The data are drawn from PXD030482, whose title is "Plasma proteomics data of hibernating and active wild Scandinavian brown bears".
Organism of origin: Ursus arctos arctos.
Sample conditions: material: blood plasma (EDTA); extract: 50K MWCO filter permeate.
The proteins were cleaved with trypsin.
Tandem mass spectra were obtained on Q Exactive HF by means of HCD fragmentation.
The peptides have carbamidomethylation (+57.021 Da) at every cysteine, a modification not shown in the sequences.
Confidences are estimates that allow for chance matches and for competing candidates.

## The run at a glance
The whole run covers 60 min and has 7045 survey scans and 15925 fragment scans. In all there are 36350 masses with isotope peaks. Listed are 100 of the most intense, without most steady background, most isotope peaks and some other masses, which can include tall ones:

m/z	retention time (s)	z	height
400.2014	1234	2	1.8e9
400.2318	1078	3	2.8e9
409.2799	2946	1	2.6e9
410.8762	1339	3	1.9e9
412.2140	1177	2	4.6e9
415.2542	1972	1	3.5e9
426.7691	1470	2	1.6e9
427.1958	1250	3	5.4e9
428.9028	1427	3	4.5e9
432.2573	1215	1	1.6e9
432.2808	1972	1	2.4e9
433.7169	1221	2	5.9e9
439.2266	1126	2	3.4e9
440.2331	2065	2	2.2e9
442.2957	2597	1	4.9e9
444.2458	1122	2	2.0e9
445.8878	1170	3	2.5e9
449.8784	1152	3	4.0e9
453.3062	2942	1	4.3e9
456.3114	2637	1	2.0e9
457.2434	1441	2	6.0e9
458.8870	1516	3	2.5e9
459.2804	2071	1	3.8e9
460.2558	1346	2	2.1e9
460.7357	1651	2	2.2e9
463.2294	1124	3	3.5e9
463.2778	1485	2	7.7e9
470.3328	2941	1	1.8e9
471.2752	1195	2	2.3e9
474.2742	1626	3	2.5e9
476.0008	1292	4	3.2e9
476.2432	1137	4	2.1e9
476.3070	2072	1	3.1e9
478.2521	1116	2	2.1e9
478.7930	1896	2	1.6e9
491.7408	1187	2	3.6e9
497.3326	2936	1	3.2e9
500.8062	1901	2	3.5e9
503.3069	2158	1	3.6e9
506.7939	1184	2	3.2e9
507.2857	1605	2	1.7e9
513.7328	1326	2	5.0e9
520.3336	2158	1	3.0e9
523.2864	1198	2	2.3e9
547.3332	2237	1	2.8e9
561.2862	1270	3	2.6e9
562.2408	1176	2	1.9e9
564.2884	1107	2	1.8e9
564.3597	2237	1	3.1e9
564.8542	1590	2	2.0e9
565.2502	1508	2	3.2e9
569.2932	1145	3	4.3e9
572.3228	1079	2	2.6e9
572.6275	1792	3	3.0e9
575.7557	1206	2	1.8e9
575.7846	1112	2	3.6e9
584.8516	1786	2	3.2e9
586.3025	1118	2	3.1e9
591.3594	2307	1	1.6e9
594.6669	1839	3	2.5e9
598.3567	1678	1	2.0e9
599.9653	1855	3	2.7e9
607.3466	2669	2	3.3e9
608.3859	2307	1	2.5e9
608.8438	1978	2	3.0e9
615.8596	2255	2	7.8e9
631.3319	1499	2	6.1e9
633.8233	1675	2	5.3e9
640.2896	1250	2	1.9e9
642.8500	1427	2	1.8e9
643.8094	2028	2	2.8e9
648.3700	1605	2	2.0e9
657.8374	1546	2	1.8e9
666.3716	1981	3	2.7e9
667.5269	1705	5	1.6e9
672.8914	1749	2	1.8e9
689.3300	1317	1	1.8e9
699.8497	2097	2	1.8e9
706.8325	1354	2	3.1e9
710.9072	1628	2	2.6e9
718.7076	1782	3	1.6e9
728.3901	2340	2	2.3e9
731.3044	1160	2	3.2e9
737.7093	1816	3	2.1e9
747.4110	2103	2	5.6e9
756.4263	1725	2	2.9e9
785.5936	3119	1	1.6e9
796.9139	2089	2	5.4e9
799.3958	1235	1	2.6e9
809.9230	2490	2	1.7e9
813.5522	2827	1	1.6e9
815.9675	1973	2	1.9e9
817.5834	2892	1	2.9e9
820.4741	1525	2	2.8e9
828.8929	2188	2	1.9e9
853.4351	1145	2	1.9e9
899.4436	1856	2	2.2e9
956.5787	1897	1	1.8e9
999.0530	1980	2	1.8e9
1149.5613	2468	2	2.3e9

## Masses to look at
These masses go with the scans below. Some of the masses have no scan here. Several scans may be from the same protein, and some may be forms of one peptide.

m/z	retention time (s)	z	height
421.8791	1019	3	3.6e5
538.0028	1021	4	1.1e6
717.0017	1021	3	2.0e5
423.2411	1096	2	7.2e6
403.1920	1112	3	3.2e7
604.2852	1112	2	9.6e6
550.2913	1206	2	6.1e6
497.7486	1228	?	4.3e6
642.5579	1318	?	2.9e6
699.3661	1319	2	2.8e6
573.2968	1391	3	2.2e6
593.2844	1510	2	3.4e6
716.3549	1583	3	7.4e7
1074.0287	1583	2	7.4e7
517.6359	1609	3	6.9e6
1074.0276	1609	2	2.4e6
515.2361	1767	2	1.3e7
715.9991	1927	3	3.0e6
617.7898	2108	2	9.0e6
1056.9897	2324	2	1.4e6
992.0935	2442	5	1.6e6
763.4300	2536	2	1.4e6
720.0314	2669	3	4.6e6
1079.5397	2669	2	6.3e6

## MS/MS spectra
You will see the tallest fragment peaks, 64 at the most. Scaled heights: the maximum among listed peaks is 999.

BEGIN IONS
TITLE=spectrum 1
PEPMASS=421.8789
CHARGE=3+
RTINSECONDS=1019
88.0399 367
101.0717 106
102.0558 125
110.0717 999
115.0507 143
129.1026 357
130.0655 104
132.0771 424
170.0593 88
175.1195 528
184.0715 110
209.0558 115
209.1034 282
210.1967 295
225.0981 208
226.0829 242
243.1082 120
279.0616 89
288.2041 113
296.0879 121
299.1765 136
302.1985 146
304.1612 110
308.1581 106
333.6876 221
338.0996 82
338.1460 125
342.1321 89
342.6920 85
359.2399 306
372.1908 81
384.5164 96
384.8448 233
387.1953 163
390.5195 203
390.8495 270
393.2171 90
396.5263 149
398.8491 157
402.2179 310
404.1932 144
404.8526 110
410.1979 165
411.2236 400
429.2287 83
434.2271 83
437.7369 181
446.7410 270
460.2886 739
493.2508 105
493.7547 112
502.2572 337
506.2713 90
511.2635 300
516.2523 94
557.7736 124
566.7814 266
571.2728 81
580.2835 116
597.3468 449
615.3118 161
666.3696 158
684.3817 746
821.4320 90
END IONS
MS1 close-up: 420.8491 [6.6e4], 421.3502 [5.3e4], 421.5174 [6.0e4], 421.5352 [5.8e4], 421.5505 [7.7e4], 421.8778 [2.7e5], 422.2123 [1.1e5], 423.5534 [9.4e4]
Peptide: NQEAHSHTALR
Reliability: 0.99
Matched peaks: 101.0717: imm. Q | 102.0558: imm. E | 110.0717: imm. H | 175.1195: y(1) | 209.1034: int(AH) | 225.0981: b(2)-H2O | 226.0829: b(2)-NH3 | 243.1082: b(2) | 288.2041: y(2) | 299.1765: y(5)++ | 333.6876: y(6)-H2O++ | 338.1460: int(EAH) | 342.6920: y(6)++ | 359.2399: y(3) | 402.2179: y(7)-H2O++ | 411.2236: y(7)++ | 437.7369: y(8)-H2O++ | 446.7410: y(8)++ | 460.2886: y(4) | 502.2572: y(9)-H2O++ | 511.2635: y(9)++ | 566.7814: y(10)-NH3++ | 597.3468: y(5) | 666.3696: y(6)-H2O | 684.3817: y(6) | 821.4320: y(7)

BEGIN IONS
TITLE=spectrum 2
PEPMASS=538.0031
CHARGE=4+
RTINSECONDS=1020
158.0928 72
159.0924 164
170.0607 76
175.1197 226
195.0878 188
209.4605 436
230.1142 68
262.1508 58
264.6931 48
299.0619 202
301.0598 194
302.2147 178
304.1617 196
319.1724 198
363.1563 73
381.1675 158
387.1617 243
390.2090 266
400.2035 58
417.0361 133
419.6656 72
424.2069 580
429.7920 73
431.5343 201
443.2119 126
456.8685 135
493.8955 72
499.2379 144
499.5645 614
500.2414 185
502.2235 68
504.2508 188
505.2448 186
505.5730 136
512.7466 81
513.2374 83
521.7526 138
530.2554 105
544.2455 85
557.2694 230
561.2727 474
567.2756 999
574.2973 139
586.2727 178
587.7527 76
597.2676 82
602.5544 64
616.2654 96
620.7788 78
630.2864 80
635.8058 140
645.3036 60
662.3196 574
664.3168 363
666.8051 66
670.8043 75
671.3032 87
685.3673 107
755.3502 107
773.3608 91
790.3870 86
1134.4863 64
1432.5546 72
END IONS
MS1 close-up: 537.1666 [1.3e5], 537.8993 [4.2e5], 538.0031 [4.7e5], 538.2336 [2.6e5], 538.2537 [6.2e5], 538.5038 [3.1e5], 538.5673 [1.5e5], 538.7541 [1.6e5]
Peptide: RDDLGKGGNEESTQTGNAGSR
Reliability: 0.99
Matched peaks: 158.0928: y(1)-NH3 | 175.1197: y(1) | 262.1508: y(2) | 319.1724: y(3) | 387.1617: b(3) | 390.2090: y(4) | 400.2035: b(8)++ | 500.2414: b(4) | 504.2508: y(5) | 512.7466: b(10)-H2O++ | 513.2374: b(10)-NH3++ | 521.7526: b(10)++ | 530.2554: b(15)+++ | 544.2455: y(6)-NH3 | 557.2694: b(5) | 561.2727: y(6) | 586.2727: b(11)++ | 620.7788: b(12)-H2O++ | 645.3036: y(7)-NH3 | 662.3196: y(7) | 666.8051: y(13)-H2O++ | 671.3032: b(13)-H2O++ | 685.3673: b(6) | 773.3608: y(8)-NH3 | 790.3870: y(8)

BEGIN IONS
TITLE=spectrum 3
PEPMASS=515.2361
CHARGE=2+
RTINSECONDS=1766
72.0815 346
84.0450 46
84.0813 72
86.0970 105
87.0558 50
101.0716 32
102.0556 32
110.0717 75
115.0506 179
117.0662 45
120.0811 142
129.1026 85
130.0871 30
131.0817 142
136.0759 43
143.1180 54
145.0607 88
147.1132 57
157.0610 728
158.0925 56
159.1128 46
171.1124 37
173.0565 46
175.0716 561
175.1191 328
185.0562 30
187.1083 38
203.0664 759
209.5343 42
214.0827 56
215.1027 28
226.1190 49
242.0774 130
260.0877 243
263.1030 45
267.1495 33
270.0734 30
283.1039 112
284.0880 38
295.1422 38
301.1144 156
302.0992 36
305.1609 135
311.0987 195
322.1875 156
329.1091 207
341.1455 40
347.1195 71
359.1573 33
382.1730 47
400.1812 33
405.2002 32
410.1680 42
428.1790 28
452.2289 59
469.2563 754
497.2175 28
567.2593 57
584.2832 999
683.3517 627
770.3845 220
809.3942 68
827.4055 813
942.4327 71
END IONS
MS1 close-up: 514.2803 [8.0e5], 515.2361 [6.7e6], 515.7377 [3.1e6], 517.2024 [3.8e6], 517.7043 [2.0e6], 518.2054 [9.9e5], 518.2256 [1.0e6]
Peptide: SDGSVDFFR
Reliability: 0.99
Matched peaks: 72.0815: imm. V | 117.0662: int(GS-CO) | 120.0811: imm. F | 145.0607: int(GS) | 158.0925: y(1)-NH3 | 159.1128: int(SV-CO) | 173.0565: int(DG) | 175.0716: a(2) | 175.1191: y(1) | 185.0562: b(2)-H2O | 187.1083: int(SV) | 203.0664: b(2) | 215.1027: int(VD) | 242.0774: b(3)-H2O | 260.0877: b(3) | 263.1030: int(DF) | 267.1495: int(FF-CO) | 295.1422: int(FF) | 305.1609: y(2)-NH3 | 322.1875: y(2) | 329.1091: b(4)-H2O | 347.1195: b(4) | 359.1573: int(DGSV) | 405.2002: y(7)-H2O++ | 410.1680: int(DFF) | 428.1790: b(5)-H2O | 452.2289: y(3)-NH3 | 469.2563: y(3) | 567.2593: y(4)-NH3 | 584.2832: y(4) | 683.3517: y(5) | 770.3845: y(6) | 809.3942: y(7)-H2O | 827.4055: y(7) | 942.4327: y(8)

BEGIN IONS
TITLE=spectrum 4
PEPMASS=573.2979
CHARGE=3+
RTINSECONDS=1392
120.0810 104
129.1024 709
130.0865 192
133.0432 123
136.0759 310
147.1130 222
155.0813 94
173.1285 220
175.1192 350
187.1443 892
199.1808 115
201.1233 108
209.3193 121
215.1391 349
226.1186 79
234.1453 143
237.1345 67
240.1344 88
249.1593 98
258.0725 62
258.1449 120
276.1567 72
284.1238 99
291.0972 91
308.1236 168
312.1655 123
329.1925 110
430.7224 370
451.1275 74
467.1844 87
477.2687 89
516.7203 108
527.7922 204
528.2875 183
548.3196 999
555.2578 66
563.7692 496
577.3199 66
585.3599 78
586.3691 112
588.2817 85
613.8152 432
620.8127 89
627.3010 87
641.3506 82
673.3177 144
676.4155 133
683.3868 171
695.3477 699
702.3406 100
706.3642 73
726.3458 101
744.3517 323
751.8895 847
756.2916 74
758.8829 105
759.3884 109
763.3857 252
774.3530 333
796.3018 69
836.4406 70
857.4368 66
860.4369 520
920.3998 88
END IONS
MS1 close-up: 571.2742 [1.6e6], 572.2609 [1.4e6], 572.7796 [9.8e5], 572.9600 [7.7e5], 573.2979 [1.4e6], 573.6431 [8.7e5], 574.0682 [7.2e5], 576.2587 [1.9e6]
Peptide: DTGKEAAALPGETLESK isolated at M+1
Reliability: 0.99
Matched peaks: 129.1024: y(1)-H2O | 130.0865: y(1)-NH3 | 147.1130: y(1) | 234.1453: y(2) | 430.7224: y(8)++ | 577.3199: y(5) | 673.3177: b(7) | 706.3642: y(6) | 726.3458: b(8)-H2O | 744.3517: b(8) | 763.3857: y(7) | 857.4368: b(9) | 860.4369: y(8)

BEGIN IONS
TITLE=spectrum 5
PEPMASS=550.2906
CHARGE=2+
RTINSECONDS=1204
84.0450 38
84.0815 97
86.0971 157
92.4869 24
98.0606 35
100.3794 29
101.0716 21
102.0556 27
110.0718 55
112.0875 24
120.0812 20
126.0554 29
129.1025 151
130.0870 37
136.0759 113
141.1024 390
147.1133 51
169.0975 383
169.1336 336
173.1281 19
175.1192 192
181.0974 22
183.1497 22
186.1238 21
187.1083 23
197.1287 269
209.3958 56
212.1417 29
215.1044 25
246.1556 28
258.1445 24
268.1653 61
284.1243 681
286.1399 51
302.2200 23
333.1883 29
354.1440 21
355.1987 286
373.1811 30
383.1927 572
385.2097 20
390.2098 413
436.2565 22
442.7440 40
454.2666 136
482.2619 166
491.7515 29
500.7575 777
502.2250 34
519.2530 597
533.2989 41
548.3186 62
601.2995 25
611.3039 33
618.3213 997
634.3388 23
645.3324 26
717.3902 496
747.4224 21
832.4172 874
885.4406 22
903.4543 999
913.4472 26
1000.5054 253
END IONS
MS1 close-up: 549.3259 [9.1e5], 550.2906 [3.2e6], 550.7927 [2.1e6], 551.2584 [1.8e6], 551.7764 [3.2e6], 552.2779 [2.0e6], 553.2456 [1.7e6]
Peptide: VPADVVEGSAR
Reliability: 0.99
Matched peaks: 84.0450: imm. E-H2O | 102.0556: imm. E | 112.0875: imm. R-NH3 | 141.1024: int(PA-CO) | 169.0975: int(PA) | 169.1336: a(2) | 175.1192: y(1) | 187.1083: int(DV-CO) | 197.1287: b(2) | 215.1044: int(DV) | 246.1556: y(2) | 268.1653: b(3) | 284.1243: int(PAD) | 286.1399: int(ADV) | 333.1883: y(3) | 355.1987: a(4) | 373.1811: y(4)-NH3 | 383.1927: b(4) | 385.2097: int(ADVV) | 390.2098: y(4) | 454.2666: a(5) | 482.2619: b(5) | 491.7515: y(10)-H2O++ | 500.7575: y(10)++ | 502.2250: y(5)-NH3 | 519.2530: y(5) | 601.2995: y(6)-NH3 | 611.3039: int(PADVVE) | 618.3213: y(6) | 717.3902: y(7) | 832.4172: y(8) | 885.4406: y(9)-H2O | 903.4543: y(9) | 1000.5054: y(10)

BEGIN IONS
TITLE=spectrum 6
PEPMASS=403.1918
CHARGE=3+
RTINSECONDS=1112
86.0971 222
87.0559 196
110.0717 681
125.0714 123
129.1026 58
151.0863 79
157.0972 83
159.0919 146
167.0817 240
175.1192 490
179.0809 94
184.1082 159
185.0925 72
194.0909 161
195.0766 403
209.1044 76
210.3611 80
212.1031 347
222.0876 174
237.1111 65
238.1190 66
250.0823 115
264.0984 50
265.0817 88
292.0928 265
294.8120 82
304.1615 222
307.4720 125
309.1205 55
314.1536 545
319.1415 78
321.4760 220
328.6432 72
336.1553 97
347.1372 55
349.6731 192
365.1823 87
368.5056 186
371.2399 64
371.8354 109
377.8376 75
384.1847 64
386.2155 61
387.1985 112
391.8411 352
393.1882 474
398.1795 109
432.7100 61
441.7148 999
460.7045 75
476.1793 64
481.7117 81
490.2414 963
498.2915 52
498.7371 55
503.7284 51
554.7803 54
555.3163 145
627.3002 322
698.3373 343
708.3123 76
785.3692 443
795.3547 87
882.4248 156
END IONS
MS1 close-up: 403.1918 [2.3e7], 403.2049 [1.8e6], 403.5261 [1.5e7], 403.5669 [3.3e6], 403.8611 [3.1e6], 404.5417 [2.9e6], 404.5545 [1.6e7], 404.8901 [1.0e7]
Peptide: NPNPSAHWER
Reliability: 0.99
Matched peaks: 87.0559: a(1) | 110.0717: imm. H | 157.0972: int(PS-CO) | 159.0919: imm. W | 167.0817: int(PS-H2O) | 175.1192: y(1) | 184.1082: a(2) | 185.0925: int(PS) | 194.0909: b(2)-H2O | 195.0766: b(2)-NH3 | 209.1044: int(AH) | 212.1031: b(2) | 237.1111: y(3)-NH3++ | 294.8120: y(7)+++ | 304.1615: y(2) | 309.1205: b(3)-NH3 | 314.1536: y(4)++ | 349.6731: y(5)++ | 384.1847: y(6)-H2O++ | 393.1882: y(6)++ | 432.7100: y(7)-H2O++ | 441.7148: y(7)++ | 490.2414: y(3) | 498.7371: y(8)++ | 627.3002: y(4) | 698.3373: y(5) | 708.3123: int(PSAHWE) | 785.3692: y(6) | 882.4248: y(7)

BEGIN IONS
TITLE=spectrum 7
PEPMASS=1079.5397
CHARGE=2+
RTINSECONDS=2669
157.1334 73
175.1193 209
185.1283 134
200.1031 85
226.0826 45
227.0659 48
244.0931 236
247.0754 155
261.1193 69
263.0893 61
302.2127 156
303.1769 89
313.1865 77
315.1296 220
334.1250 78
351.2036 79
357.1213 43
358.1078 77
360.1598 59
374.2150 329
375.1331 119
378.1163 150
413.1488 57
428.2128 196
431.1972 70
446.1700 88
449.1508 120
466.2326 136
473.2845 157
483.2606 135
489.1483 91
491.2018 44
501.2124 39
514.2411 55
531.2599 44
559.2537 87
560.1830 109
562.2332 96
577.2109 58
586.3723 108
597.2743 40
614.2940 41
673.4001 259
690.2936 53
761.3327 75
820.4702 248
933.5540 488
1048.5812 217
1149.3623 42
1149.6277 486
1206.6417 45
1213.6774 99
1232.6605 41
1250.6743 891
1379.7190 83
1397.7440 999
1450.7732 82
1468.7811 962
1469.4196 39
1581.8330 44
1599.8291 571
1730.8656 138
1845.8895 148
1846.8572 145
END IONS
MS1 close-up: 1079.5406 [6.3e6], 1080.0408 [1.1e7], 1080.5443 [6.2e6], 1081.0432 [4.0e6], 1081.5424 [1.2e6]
Peptide: LAQDMMAFTTDLFSLVAQR
Reliability: 0.99
Matched peaks: 157.1334: a(2) | 175.1193: y(1) | 185.1283: b(2) | 200.1031: int(AQ) | 244.0931: int(QD) | 247.0754: int(DM) | 263.0893: int(MM) | 303.1769: y(2) | 313.1865: b(3) | 315.1296: int(AQD) | 334.1250: int(MMA) | 374.2150: y(3) | 375.1331: int(QDM) | 378.1163: int(DMM) | 428.2128: b(4) | 446.1700: int(AQDM) | 449.1508: int(DMMA) | 473.2845: y(4) | 531.2599: a(5) | 559.2537: b(5) | 586.3723: y(5) | 673.4001: y(6) | 690.2936: b(6) | 761.3327: b(7) | 820.4702: y(7) | 933.5540: y(8) | 1048.5812: y(9) | 1149.6277: y(10) | 1232.6605: y(11)-H2O | 1250.6743: y(11) | 1379.7190: y(12)-H2O | 1397.7440: y(12) | 1450.7732: y(13)-H2O | 1468.7811: y(13) | 1599.8291: y(14) | 1730.8656: y(15) | 1845.8895: y(16)

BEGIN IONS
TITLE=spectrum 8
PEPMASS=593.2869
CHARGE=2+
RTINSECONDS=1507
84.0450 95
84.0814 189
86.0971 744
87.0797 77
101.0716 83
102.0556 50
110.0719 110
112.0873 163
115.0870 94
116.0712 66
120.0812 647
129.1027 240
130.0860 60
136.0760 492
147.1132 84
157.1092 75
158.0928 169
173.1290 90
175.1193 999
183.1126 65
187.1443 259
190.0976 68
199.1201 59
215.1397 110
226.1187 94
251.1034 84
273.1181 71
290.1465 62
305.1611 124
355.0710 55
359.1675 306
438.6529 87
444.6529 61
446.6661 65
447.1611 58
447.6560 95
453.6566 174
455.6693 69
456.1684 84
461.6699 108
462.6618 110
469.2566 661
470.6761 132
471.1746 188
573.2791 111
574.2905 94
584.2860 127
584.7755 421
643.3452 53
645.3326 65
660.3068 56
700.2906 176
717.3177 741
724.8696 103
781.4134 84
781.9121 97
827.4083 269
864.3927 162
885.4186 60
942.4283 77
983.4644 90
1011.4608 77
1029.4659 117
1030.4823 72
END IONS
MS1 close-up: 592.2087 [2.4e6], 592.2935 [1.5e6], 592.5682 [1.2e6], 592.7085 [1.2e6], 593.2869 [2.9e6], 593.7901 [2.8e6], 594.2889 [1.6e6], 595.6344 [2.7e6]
Relative to scan 3, this peptide measures about 156.10 Da heavier. Recurring here: scan 3's y(1), y(3), y(4), y(7) and y(8). Moved by the same mass: that scan's b(2) to 359.1675 (b(3) here).
Peptide: RSDGSVDFFR
Reliability: 0.99
Matched peaks: 112.0873: imm. R-NH3 | 120.0812: imm. F | 157.1092: y(1)-H2O | 158.0928: y(1)-NH3 | 175.1193: y(1) | 305.1611: y(2)-NH3 | 359.1675: b(3) | 469.2566: y(3) | 584.2860: y(4) | 584.7755: parent-NH3++ | 700.2906: b(7)-NH3 | 717.3177: b(7) | 827.4083: y(7) | 864.3927: b(8) | 942.4283: y(8) | 983.4644: a(9) | 1011.4608: b(9) | 1029.4659: y(9)

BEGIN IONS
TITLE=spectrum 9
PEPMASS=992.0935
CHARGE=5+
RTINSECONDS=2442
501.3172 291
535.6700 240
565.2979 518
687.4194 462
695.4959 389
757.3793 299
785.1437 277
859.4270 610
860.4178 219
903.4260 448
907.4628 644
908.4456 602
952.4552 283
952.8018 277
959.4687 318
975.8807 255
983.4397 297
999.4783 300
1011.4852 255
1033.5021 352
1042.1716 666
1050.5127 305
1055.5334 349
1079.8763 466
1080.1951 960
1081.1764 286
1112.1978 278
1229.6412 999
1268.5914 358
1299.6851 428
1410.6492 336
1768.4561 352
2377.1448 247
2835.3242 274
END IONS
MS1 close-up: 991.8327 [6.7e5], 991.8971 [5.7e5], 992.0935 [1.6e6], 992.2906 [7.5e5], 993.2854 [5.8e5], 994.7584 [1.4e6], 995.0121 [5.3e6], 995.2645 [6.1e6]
Peptide: unknown

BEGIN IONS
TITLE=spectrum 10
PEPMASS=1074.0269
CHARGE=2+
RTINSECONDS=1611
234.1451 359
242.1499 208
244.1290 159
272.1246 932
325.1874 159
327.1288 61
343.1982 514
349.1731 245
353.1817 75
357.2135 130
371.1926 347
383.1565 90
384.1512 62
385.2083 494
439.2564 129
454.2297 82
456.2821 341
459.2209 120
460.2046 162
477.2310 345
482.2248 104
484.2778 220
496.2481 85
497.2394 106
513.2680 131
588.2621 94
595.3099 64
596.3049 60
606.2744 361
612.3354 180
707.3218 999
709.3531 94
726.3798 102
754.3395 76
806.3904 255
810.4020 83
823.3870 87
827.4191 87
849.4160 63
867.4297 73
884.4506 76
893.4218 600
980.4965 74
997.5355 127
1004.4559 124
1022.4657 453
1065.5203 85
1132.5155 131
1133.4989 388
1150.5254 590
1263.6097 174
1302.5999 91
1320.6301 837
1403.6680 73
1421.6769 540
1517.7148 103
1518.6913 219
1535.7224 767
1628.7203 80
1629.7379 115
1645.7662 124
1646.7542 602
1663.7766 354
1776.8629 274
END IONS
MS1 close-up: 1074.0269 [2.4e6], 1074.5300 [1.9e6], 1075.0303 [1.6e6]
Peptide: VDGVIQNTGIQESVTEQDSK
Reliability: 0.99
Matched peaks: 234.1451: y(2) | 242.1499: int(IQ) | 244.1290: a(3) | 272.1246: b(3) | 343.1982: a(4) | 349.1731: y(3) | 353.1817: b(4)-H2O | 371.1926: b(4) | 385.2083: int(DGVI) | 456.2821: a(5) | 459.2209: y(4)-H2O | 460.2046: y(4)-NH3 | 477.2310: y(4) | 484.2778: b(5) | 588.2621: y(5)-H2O | 595.3099: b(6)-NH3 | 606.2744: y(5) | 612.3354: b(6) | 707.3218: y(6) | 709.3531: b(7)-NH3 | 726.3798: b(7) | 806.3904: y(7) | 810.4020: b(8)-NH3 | 823.3870: y(15)-H2O++ | 827.4191: b(8) | 867.4297: b(9)-NH3 | 884.4506: b(9) | 893.4218: y(8) | 997.5355: b(10) | 1004.4559: y(9)-H2O | 1022.4657: y(9) | 1065.5203: parent-NH3++ | 1132.5155: y(10)-H2O | 1133.4989: y(10)-NH3 | 1150.5254: y(10) | 1263.6097: y(11) | 1320.6301: y(12) | 1403.6680: y(13)-H2O | 1421.6769: y(13) | 1517.7148: y(14)-H2O | 1518.6913: y(14)-NH3 | 1535.7224: y(14) | 1645.7662: y(15)-H2O | 1646.7542: y(15)-NH3 | 1663.7766: y(15) | 1776.8629: y(16)

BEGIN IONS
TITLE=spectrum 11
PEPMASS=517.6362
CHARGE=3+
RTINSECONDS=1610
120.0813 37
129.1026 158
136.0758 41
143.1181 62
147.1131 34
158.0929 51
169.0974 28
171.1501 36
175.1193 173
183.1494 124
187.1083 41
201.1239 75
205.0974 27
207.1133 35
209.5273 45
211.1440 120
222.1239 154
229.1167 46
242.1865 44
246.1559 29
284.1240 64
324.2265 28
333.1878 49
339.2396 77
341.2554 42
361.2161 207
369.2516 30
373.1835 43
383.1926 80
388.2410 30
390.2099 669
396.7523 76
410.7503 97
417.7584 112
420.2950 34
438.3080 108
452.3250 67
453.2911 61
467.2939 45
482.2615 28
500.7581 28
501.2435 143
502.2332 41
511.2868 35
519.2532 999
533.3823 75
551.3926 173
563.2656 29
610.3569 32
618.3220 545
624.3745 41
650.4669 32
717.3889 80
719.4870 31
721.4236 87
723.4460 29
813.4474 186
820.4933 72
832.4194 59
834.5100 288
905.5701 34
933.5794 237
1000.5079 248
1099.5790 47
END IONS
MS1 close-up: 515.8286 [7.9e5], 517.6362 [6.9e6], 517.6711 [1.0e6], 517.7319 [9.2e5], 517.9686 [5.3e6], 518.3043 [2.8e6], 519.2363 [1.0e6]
Against scan 5, the neutral mass is about 451.32 Da heavier. Shared peaks include that scan's y(3), y(4), y(5), y(6), y(7), y(8), y(10) and y(10)++. Moved by the same mass: that scan's b(3) to 719.4870 (b(7) here), b(4) to 834.5100 (b(8) here), b(5) to 933.5794 (b(9) here).
Peptide: LPLKVPADVVEGSAR
Reliability: 0.99
Matched peaks: 158.0929: y(1)-NH3 | 169.0974: int(PA) | 175.1193: y(1) | 183.1494: a(2) | 201.1239: int(VE-CO) | 211.1440: b(2) | 229.1167: int(VE) | 242.1865: int(LK) | 246.1559: y(2) | 284.1240: int(PAD) | 324.2265: b(3) | 333.1878: y(3) | 339.2396: int(PLK) | 341.2554: int(LKV) | 373.1835: y(4)-NH3 | 383.1926: int(VPAD) | 390.2099: y(4) | 417.7584: b(8)++ | 438.3080: int(PLKV) | 452.3250: b(4) | 467.2939: b(9)++ | 482.2615: int(PADVV) | 500.7581: y(10)++ | 501.2435: y(5)-H2O | 519.2532: y(5) | 533.3823: b(5)-H2O | 551.3926: b(5) | 618.3220: y(6) | 717.3889: y(7) | 719.4870: b(7) | 832.4194: y(8) | 834.5100: b(8) | 933.5794: b(9) | 1000.5079: y(10) | 1099.5790: y(11)

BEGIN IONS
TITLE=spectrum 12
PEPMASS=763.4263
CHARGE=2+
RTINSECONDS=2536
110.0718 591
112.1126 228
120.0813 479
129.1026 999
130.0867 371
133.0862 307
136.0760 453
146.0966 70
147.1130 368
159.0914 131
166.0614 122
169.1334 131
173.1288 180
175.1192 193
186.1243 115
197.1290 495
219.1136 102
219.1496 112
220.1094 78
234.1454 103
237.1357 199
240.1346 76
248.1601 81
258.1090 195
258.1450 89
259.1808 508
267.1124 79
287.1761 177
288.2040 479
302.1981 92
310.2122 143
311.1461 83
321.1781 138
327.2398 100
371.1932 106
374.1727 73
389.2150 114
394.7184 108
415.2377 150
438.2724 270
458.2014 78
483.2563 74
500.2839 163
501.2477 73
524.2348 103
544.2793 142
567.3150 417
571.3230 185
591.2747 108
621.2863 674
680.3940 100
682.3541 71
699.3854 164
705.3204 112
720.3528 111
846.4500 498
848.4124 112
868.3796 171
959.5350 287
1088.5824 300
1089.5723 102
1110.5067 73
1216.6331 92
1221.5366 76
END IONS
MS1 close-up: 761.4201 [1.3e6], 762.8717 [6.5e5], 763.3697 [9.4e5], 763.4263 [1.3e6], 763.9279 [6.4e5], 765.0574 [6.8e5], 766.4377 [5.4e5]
Peptide: (+26)-LGLQELFQAPDLR
Reliability: 0.90
Matched peaks: 112.1126: a(1) | 120.0813: imm. F | 169.1334: a(2) | 175.1192: y(1) | 197.1290: b(2) | 288.2040: y(2) | 310.2122: b(3) | 371.1932: int(LQE) | 438.2724: b(4) | 483.2563: y(4)-NH3 | 500.2839: y(4) | 567.3150: b(5) | 571.3230: y(5) | 680.3940: b(6) | 682.3541: y(6)-NH3 | 699.3854: y(6) | 846.4500: y(7) | 959.5350: y(8) | 1088.5824: y(9) | 1216.6331: y(10)

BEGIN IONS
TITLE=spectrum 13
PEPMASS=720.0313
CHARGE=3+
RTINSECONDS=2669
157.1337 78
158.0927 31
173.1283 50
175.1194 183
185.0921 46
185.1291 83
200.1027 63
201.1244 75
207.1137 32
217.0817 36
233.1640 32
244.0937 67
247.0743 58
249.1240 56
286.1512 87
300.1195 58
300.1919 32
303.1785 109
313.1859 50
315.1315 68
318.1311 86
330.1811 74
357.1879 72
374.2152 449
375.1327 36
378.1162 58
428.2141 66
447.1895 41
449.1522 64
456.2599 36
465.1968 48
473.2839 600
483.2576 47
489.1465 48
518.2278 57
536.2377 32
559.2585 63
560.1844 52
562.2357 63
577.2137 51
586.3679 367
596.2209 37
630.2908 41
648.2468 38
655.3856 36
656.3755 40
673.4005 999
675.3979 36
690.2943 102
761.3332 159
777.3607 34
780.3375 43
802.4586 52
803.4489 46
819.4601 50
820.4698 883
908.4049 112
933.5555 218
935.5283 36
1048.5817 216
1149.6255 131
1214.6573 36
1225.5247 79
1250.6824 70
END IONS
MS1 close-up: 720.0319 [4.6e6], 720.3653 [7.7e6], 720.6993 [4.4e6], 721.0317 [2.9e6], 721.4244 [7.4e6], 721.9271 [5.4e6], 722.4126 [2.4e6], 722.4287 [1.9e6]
Same neutral mass as scan 7, in a different charge state and at about the same time. Recurring here: scan 7's y(4), y(5), y(6), y(7), y(8), y(9), y(10) and y(11).
Peptide: LAQDMMAFTTDLFSLVAQR
Reliability: 0.99
Matched peaks: 157.1337: a(2) | 158.0927: y(1)-NH3 | 173.1283: int(SL-CO) | 175.1194: y(1) | 185.1291: b(2) | 200.1027: int(AQ) | 201.1244: int(SL) | 217.0817: int(TD) | 244.0937: int(QD) | 247.0743: int(DM) | 249.1240: int(FT) | 286.1512: y(2)-NH3 | 300.1195: int(TTD-H2O) | 300.1919: int(SLV) | 303.1785: y(2) | 313.1859: b(3) | 315.1315: int(AQD) | 318.1311: int(TTD) | 357.1879: y(3)-NH3 | 374.2152: y(3) | 375.1327: int(QDM) | 378.1162: int(DMM) | 428.2141: b(4) | 449.1522: int(DMMA) | 456.2599: y(4)-NH3 | 465.1968: int(FTTD) | 473.2839: y(4) | 559.2585: b(5) | 586.3679: y(5) | 655.3856: y(6)-H2O | 656.3755: y(6)-NH3 | 673.4005: y(6) | 690.2943: b(6) | 761.3332: b(7) | 802.4586: y(7)-H2O | 803.4489: y(7)-NH3 | 820.4698: y(7) | 908.4049: b(8) | 933.5555: y(8) | 1048.5817: y(9) | 1149.6255: y(10) | 1225.5247: b(11) | 1250.6824: y(11)

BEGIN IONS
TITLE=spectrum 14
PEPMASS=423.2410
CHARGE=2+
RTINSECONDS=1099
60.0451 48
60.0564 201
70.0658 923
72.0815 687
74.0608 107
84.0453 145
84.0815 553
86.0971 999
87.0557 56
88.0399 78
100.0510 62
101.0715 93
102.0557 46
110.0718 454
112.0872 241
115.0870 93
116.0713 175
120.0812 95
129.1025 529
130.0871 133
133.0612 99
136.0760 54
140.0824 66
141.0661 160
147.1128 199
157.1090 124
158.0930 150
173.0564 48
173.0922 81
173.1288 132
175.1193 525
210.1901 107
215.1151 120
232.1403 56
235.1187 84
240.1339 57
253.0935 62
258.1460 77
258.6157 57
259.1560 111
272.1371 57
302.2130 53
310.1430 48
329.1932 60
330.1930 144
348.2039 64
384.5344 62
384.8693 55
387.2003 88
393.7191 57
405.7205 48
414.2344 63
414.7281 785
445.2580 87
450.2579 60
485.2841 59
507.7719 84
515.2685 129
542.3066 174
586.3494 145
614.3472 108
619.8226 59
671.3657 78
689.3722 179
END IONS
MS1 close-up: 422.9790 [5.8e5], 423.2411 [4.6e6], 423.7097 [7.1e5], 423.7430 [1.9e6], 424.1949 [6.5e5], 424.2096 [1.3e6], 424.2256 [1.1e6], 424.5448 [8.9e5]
Peptide: RFGPGVGR
Reliability: 0.99
Matched peaks: 70.0658: imm. P | 72.0815: imm. V | 112.0872: imm. R-NH3 | 120.0812: imm. F | 157.1090: y(1)-H2O | 158.0930: y(1)-NH3 | 175.1193: y(1) | 215.1151: y(2)-NH3 | 232.1403: y(2) | 414.2344: parent-H2O++ | 414.7281: parent-NH3++ | 485.2841: y(5) | 515.2685: b(5) | 542.3066: y(6) | 586.3494: a(6) | 614.3472: b(6) | 671.3657: b(7) | 689.3722: y(7)

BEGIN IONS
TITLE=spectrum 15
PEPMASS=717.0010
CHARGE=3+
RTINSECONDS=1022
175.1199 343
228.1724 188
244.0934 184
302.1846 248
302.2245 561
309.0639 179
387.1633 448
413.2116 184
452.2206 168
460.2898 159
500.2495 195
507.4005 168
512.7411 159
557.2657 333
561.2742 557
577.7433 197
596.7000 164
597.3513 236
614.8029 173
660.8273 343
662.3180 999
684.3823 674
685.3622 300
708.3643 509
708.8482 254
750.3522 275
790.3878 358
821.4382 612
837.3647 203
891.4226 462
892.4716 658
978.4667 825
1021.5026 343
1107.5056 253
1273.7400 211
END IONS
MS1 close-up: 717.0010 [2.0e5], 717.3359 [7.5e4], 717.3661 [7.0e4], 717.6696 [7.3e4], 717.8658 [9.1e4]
Same neutral mass as scan 2, at another charge and at about the same time. Recurring here: that scan's b(3), b(4), b(5), b(6), y(1), y(6), y(7) and y(8).
Peptide: RDDLGKGGNEESTQTGNAGSR
Reliability: 0.99
Matched peaks: 175.1199: y(1) | 244.0934: int(NE) | 387.1633: b(3) | 500.2495: b(4) | 512.7411: b(10)-H2O++ | 557.2657: b(5) | 561.2742: y(6) | 662.3180: y(7) | 685.3622: b(6) | 790.3878: y(8) | 891.4226: y(9) | 978.4667: y(10) | 1107.5056: y(11)
Apparently also in the isolation window: LGNQEAHSHTALR [z=2] - 460.2898: y(4) | 597.3513: y(5) | 684.3823: y(6) | 750.3522: b(7) | 821.4382: y(7) | 892.4716: y(8)

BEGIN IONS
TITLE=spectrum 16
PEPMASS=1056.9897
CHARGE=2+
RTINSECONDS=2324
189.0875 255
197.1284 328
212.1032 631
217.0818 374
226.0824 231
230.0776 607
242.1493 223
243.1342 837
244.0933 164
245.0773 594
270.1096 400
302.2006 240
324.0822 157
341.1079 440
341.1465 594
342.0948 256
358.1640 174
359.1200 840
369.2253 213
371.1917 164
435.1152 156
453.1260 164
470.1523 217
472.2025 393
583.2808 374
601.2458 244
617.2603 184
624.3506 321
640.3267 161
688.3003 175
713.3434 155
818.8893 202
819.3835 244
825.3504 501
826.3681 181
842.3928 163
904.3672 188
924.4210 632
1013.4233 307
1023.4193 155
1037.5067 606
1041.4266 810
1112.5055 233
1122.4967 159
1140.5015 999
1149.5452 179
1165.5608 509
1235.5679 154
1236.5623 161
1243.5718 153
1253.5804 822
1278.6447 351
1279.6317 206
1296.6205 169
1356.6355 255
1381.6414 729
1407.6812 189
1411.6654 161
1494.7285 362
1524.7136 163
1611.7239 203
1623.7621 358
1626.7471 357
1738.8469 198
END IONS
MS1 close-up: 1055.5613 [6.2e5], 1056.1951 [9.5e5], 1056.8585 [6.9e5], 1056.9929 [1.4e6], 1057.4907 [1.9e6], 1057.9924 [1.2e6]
Peptide: DTPNEFEAHVIQLENDEI
Reliability: 0.90
Matched peaks: 189.0875: a(2) | 217.0818: b(2) | 243.1342: y(2)-H2O | 341.1079: int(END-H2O) | 341.1465: int(PNE) | 358.1640: y(3)-H2O | 359.1200: int(END) | 371.1917: int(QLE) | 472.2025: y(4)-H2O | 601.2458: y(5)-H2O | 617.2603: int(PNEFE) | 842.3928: y(7)-H2O | 904.3672: b(8) | 1023.4193: b(9)-H2O | 1041.4266: b(9) | 1112.5055: a(10) | 1122.4967: b(10)-H2O | 1140.5015: b(10) | 1235.5679: b(11)-H2O | 1236.5623: b(11)-NH3 | 1253.5804: b(11) | 1381.6414: b(12) | 1494.7285: b(13) | 1623.7621: b(14)

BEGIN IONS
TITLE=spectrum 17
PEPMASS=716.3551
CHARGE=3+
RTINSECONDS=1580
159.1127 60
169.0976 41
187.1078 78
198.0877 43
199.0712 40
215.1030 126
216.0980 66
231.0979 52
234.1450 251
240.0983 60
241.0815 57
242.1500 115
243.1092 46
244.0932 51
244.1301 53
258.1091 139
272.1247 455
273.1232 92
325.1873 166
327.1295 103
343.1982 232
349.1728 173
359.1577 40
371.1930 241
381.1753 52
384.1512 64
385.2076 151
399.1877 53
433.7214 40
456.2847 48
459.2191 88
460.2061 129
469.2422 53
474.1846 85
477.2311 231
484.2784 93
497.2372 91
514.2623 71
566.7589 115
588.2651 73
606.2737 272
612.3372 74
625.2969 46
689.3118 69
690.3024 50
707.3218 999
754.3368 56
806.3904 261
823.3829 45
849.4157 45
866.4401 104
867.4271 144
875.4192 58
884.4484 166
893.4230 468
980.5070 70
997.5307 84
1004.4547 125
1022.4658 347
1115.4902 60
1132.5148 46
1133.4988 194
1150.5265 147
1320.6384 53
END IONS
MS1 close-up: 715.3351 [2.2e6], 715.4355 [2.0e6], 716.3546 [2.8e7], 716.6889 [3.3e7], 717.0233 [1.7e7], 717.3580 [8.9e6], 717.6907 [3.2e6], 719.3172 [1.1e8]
The same neutral mass as scan 10, at another charge. Shared peaks include scan 10's y(4), y(5), y(6), y(7), y(8), y(9), y(10) and y(12).
Peptide: VDGVIQNTGIQESVTEQDSK
Reliability: 0.99
Matched peaks: 187.1078: a(2) | 198.0877: int(NT-H2O) | 215.1030: b(2) | 216.0980: int(NT) | 231.0979: int(TE) | 234.1450: y(2) | 240.0983: int(QE-H2O) | 242.1500: int(IQ) | 243.1092: int(QN) | 244.0932: int(QD) | 244.1301: a(3) | 258.1091: int(QE) | 272.1247: b(3) | 343.1982: a(4) | 349.1728: y(3) | 359.1577: int(TEQ) | 371.1930: b(4) | 385.2076: int(DGVI) | 456.2847: a(5) | 459.2191: y(4)-H2O | 460.2061: y(4)-NH3 | 474.1846: int(TEQD) | 477.2311: y(4) | 484.2784: b(5) | 566.7589: y(10)-H2O++ | 588.2651: y(5)-H2O | 606.2737: y(5) | 612.3372: b(6) | 689.3118: y(6)-H2O | 707.3218: y(6) | 806.3904: y(7) | 823.3829: y(15)-H2O++ | 866.4401: b(9)-H2O | 867.4271: b(9)-NH3 | 875.4192: y(8)-H2O | 884.4484: b(9) | 893.4230: y(8) | 980.5070: b(10)-NH3 | 997.5307: b(10) | 1004.4547: y(9)-H2O | 1022.4658: y(9) | 1132.5148: y(10)-H2O | 1133.4988: y(10)-NH3 | 1150.5265: y(10) | 1320.6384: y(12)

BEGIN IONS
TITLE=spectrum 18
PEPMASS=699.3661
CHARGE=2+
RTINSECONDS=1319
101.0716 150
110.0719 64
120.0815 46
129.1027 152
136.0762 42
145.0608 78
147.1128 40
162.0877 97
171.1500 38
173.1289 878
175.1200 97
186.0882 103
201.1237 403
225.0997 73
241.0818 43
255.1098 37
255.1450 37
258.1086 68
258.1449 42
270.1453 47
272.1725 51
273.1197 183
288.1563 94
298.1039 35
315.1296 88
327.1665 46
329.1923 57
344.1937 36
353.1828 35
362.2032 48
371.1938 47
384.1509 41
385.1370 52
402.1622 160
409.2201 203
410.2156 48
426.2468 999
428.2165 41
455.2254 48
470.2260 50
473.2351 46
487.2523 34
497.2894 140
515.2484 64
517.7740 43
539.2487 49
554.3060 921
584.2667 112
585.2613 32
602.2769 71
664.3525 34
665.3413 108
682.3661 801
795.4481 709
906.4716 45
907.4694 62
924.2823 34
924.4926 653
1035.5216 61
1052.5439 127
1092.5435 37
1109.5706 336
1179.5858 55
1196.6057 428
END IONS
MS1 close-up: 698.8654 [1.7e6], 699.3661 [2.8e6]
Peptide: SLSGQELQGAPGPR isolated at M+1
Reliability: 0.99
Matched peaks: 101.0716: imm. Q | 145.0608: int(SG) | 173.1289: a(2) | 175.1200: y(1) | 186.0882: int(GQ) | 201.1237: b(2) | 255.1098: int(SGQ-H2O) | 255.1450: y(2)-NH3 | 258.1086: int(QE) | 258.1449: int(LSG) | 270.1453: b(3)-H2O | 272.1725: y(2) | 273.1197: int(SGQ) | 288.1563: b(3) | 315.1296: int(GQE) | 327.1665: b(4)-H2O | 329.1923: y(3) | 353.1828: int(QEL-H2O) | 371.1938: int(QEL) | 402.1622: int(SGQE) | 409.2201: y(4)-NH3 | 426.2468: y(4) | 428.2165: int(GQEL) | 455.2254: b(5)-H2O | 473.2351: b(5) | 497.2894: y(5) | 517.7740: y(10)-H2O++ | 554.3060: y(6) | 584.2667: b(6)-H2O | 602.2769: b(6) | 665.3413: y(7)-NH3 | 682.3661: y(7) | 795.4481: y(8) | 907.4694: y(9)-NH3 | 924.4926: y(9) | 1035.5216: y(10)-NH3 | 1052.5439: y(10) | 1092.5435: y(11)-NH3 | 1109.5706: y(11) | 1179.5858: y(12)-NH3 | 1196.6057: y(12)

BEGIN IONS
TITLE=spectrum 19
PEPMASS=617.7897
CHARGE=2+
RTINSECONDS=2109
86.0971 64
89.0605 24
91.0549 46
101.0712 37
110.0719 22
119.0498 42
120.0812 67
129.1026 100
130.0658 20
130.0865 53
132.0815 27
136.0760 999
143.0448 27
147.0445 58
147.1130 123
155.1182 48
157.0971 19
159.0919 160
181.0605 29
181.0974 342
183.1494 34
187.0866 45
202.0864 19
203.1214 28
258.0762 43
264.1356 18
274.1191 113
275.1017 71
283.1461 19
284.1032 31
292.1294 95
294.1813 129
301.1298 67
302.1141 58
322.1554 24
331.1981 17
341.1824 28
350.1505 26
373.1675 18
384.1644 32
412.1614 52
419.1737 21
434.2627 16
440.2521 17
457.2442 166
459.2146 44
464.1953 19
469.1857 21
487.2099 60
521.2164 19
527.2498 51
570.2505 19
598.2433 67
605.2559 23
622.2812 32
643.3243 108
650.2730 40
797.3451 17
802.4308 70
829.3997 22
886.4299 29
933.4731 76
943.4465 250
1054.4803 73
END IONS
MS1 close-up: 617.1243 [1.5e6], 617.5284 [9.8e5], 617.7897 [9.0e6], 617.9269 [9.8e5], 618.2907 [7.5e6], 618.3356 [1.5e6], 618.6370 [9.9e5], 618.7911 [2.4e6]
Peptide: YQGGWWYFK
Reliability: 0.99
Matched peaks: 101.0712: imm. Q | 120.0812: imm. F | 129.1026: y(1)-H2O | 130.0865: y(1)-NH3 | 136.0760: imm. Y | 147.1130: y(1) | 159.0919: imm. W | 264.1356: a(2) | 274.1191: b(2)-H2O | 275.1017: b(2)-NH3 | 292.1294: b(2) | 294.1813: y(2) | 301.1298: int(GGW) | 322.1554: int(WY-CO) | 350.1505: int(WY) | 373.1675: int(WW) | 457.2442: y(3) | 487.2099: int(GGWW) | 643.3243: y(4) | 829.3997: y(5) | 886.4299: y(6) | 943.4465: y(7) | 1054.4803: y(8)-NH3

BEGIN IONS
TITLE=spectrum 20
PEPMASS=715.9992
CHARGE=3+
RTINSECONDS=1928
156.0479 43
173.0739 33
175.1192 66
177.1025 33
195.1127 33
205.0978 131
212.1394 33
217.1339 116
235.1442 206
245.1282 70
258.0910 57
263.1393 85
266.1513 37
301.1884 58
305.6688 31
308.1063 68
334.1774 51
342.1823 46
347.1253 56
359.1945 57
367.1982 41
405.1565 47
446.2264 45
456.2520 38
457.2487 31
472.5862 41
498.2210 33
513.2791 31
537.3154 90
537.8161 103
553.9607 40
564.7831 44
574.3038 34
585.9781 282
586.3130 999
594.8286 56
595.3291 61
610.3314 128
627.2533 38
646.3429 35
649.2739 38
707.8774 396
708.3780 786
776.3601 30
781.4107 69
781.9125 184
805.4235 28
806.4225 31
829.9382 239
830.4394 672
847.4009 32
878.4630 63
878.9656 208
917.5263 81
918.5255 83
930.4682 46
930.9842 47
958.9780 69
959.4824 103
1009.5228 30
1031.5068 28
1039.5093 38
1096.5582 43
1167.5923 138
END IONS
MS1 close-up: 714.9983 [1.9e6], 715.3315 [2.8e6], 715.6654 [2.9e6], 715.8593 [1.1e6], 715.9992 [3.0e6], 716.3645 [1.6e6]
Peptide: no confident match

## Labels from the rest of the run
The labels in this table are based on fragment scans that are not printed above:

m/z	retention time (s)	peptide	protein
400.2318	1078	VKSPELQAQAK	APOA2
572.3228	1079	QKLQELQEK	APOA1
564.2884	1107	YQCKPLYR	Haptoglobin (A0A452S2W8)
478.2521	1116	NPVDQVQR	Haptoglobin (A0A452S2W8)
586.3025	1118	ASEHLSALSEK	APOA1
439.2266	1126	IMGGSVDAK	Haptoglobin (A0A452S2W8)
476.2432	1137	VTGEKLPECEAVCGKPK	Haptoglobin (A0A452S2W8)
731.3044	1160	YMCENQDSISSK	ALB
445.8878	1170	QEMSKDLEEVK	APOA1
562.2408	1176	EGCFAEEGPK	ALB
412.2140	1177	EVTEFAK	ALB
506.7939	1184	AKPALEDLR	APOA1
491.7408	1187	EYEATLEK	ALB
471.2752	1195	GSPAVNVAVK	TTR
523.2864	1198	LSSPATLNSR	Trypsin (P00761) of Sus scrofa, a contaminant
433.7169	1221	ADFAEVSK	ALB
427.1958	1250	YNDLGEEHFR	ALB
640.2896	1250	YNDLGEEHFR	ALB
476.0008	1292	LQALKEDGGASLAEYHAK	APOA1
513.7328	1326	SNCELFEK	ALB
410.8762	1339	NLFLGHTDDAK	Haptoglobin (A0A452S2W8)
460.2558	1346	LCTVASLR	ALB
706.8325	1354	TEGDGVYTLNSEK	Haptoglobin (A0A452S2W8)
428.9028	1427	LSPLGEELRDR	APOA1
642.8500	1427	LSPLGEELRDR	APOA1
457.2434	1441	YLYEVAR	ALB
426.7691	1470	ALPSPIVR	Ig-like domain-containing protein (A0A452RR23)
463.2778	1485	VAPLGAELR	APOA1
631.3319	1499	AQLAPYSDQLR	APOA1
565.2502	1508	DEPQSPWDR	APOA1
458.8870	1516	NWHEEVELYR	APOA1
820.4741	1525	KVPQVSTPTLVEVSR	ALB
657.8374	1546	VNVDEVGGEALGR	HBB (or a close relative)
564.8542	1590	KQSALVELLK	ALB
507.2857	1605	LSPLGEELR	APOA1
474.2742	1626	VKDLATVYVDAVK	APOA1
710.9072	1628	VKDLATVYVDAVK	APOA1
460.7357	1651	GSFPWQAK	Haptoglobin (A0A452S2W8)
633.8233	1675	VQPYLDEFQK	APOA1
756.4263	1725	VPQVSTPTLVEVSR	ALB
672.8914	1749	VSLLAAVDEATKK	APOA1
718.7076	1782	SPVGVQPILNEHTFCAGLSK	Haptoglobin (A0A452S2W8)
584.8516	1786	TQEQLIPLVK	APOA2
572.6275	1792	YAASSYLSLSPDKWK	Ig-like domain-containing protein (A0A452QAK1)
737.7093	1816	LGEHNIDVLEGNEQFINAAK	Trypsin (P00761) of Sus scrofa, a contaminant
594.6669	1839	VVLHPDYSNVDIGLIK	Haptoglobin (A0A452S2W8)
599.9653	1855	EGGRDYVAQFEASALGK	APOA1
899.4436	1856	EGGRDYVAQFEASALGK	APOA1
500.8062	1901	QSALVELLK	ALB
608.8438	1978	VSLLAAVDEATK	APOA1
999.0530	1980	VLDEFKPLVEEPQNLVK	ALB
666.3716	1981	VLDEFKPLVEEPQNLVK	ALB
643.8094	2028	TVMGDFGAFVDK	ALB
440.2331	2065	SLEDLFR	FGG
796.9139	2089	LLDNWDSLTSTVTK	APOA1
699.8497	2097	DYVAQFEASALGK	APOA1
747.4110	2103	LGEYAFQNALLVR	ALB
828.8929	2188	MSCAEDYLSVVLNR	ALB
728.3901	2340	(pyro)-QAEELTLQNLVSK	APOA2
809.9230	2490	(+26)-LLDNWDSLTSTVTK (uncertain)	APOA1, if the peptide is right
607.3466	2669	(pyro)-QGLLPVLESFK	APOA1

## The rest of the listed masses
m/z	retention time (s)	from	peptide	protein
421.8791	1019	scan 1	NQEAHSHTALR	SERPINF2
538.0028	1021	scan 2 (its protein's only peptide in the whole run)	RDDLGKGGNEESTQTGNAGSR	SOD1 (rests on one peptide)
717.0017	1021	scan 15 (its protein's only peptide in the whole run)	RDDLGKGGNEESTQTGNAGSR	SOD1 (rests on one peptide)
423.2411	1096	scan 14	RFGPGVGR	CD5L
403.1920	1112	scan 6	NPNPSAHWER	SERPINF2
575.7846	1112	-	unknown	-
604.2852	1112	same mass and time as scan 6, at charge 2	NPNPSAHWER	SERPINF2
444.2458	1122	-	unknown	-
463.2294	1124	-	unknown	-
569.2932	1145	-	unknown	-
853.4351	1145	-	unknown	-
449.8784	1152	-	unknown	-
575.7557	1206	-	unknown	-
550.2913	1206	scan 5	VPADVVEGSAR	Pregnancy zone protein-like (A0A8M1H324)
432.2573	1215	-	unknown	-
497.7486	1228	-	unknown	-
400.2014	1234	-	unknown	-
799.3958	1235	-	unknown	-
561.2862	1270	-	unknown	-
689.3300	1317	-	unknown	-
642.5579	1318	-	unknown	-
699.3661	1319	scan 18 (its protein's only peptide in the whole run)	SLSGQELQGAPGPR isolated at M+1	CGREF1 (rests on one peptide)
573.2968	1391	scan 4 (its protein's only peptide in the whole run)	DTGKEAAALPGETLESK isolated at M+1	CGREF1 (rests on one peptide)
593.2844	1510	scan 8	RSDGSVDFFR	Ficolin-1-like (A0A8M1FYK6)
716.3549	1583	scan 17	VDGVIQNTGIQESVTEQDSK	Ig-like domain-containing protein (A0A452TS12)
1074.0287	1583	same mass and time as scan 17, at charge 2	VDGVIQNTGIQESVTEQDSK	Ig-like domain-containing protein (A0A452TS12)
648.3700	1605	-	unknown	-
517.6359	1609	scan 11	LPLKVPADVVEGSAR	Pregnancy zone protein-like (A0A8M1H324)
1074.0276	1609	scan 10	VDGVIQNTGIQESVTEQDSK	Ig-like domain-containing protein (A0A452TS12)
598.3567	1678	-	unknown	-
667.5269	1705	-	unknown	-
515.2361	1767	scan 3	SDGSVDFFR	Ficolin-1-like (A0A8M1FYK6)
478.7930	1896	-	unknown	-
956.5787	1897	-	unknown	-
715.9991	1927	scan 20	unknown	-
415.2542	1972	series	probably an ethoxylated polymer, one of a series with steps of C2H4O	-
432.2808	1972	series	probably an ethoxylated polymer, one of a series with steps of C2H4O	-
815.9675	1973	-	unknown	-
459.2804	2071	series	probably an ethoxylated polymer, one of a series with steps of C2H4O	-
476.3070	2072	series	probably an ethoxylated polymer, one of a series with steps of C2H4O	-
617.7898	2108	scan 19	YQGGWWYFK	Ficolin-1-like (A0A8M1FYK6)
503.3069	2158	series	probably an ethoxylated polymer, one of a series with steps of C2H4O	-
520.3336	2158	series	probably an ethoxylated polymer, one of a series with steps of C2H4O	-
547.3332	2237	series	probably an ethoxylated polymer, one of a series with steps of C2H4O	-
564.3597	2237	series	probably an ethoxylated polymer, one of a series with steps of C2H4O	-
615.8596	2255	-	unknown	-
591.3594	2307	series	probably an ethoxylated polymer, one of a series with steps of C2H4O	-
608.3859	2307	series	probably an ethoxylated polymer, one of a series with steps of C2H4O	-
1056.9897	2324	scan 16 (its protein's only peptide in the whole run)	DTPNEFEAHVIQLENDEI	CGREF1 (rests on one peptide)
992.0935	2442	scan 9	unknown	-
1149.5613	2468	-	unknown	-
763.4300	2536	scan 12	(+26)-LGLQELFQAPDLR	SERPINF2
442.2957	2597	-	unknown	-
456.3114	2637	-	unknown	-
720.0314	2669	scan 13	LAQDMMAFTTDLFSLVAQR	SERPINF2
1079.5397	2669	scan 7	LAQDMMAFTTDLFSLVAQR	SERPINF2
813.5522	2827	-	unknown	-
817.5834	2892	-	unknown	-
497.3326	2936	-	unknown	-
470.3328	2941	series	probably an ethoxylated polymer, one of a series with steps of C2H4O	-
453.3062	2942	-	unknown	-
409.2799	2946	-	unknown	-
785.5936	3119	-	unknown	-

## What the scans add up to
- Scans 1, 6, 7, 12 and 13: 4 peptides of Serpin family F member 2 (SERPINF2, A0A452RKW1, Ursus americanus). These scans cover residues 54-64, 82-100, 354-366 and 435-444 of its 491 residues.
- Scans 3, 8 and 19: 3 peptides of Ficolin-1-like (LOC103679946, A0A8M1FYK6, Ursus maritimus). These scans cover residues 131-140 and 244-252 of its 296 residues.
- Scans 4, 16 and 18: 3 peptides of Cell growth regulator with EF hand domain protein 1 (CGREF1, A0A452QRC5, Ursus americanus). These scans cover residues 170-183 and 227-261 of its 261 residues.
- Scans 5 and 11: 2 peptides of Pregnancy zone protein-like (LOC103669182, A0A8M1H324, Ursus maritimus). These scans cover residues 933-947 of its 1478 residues.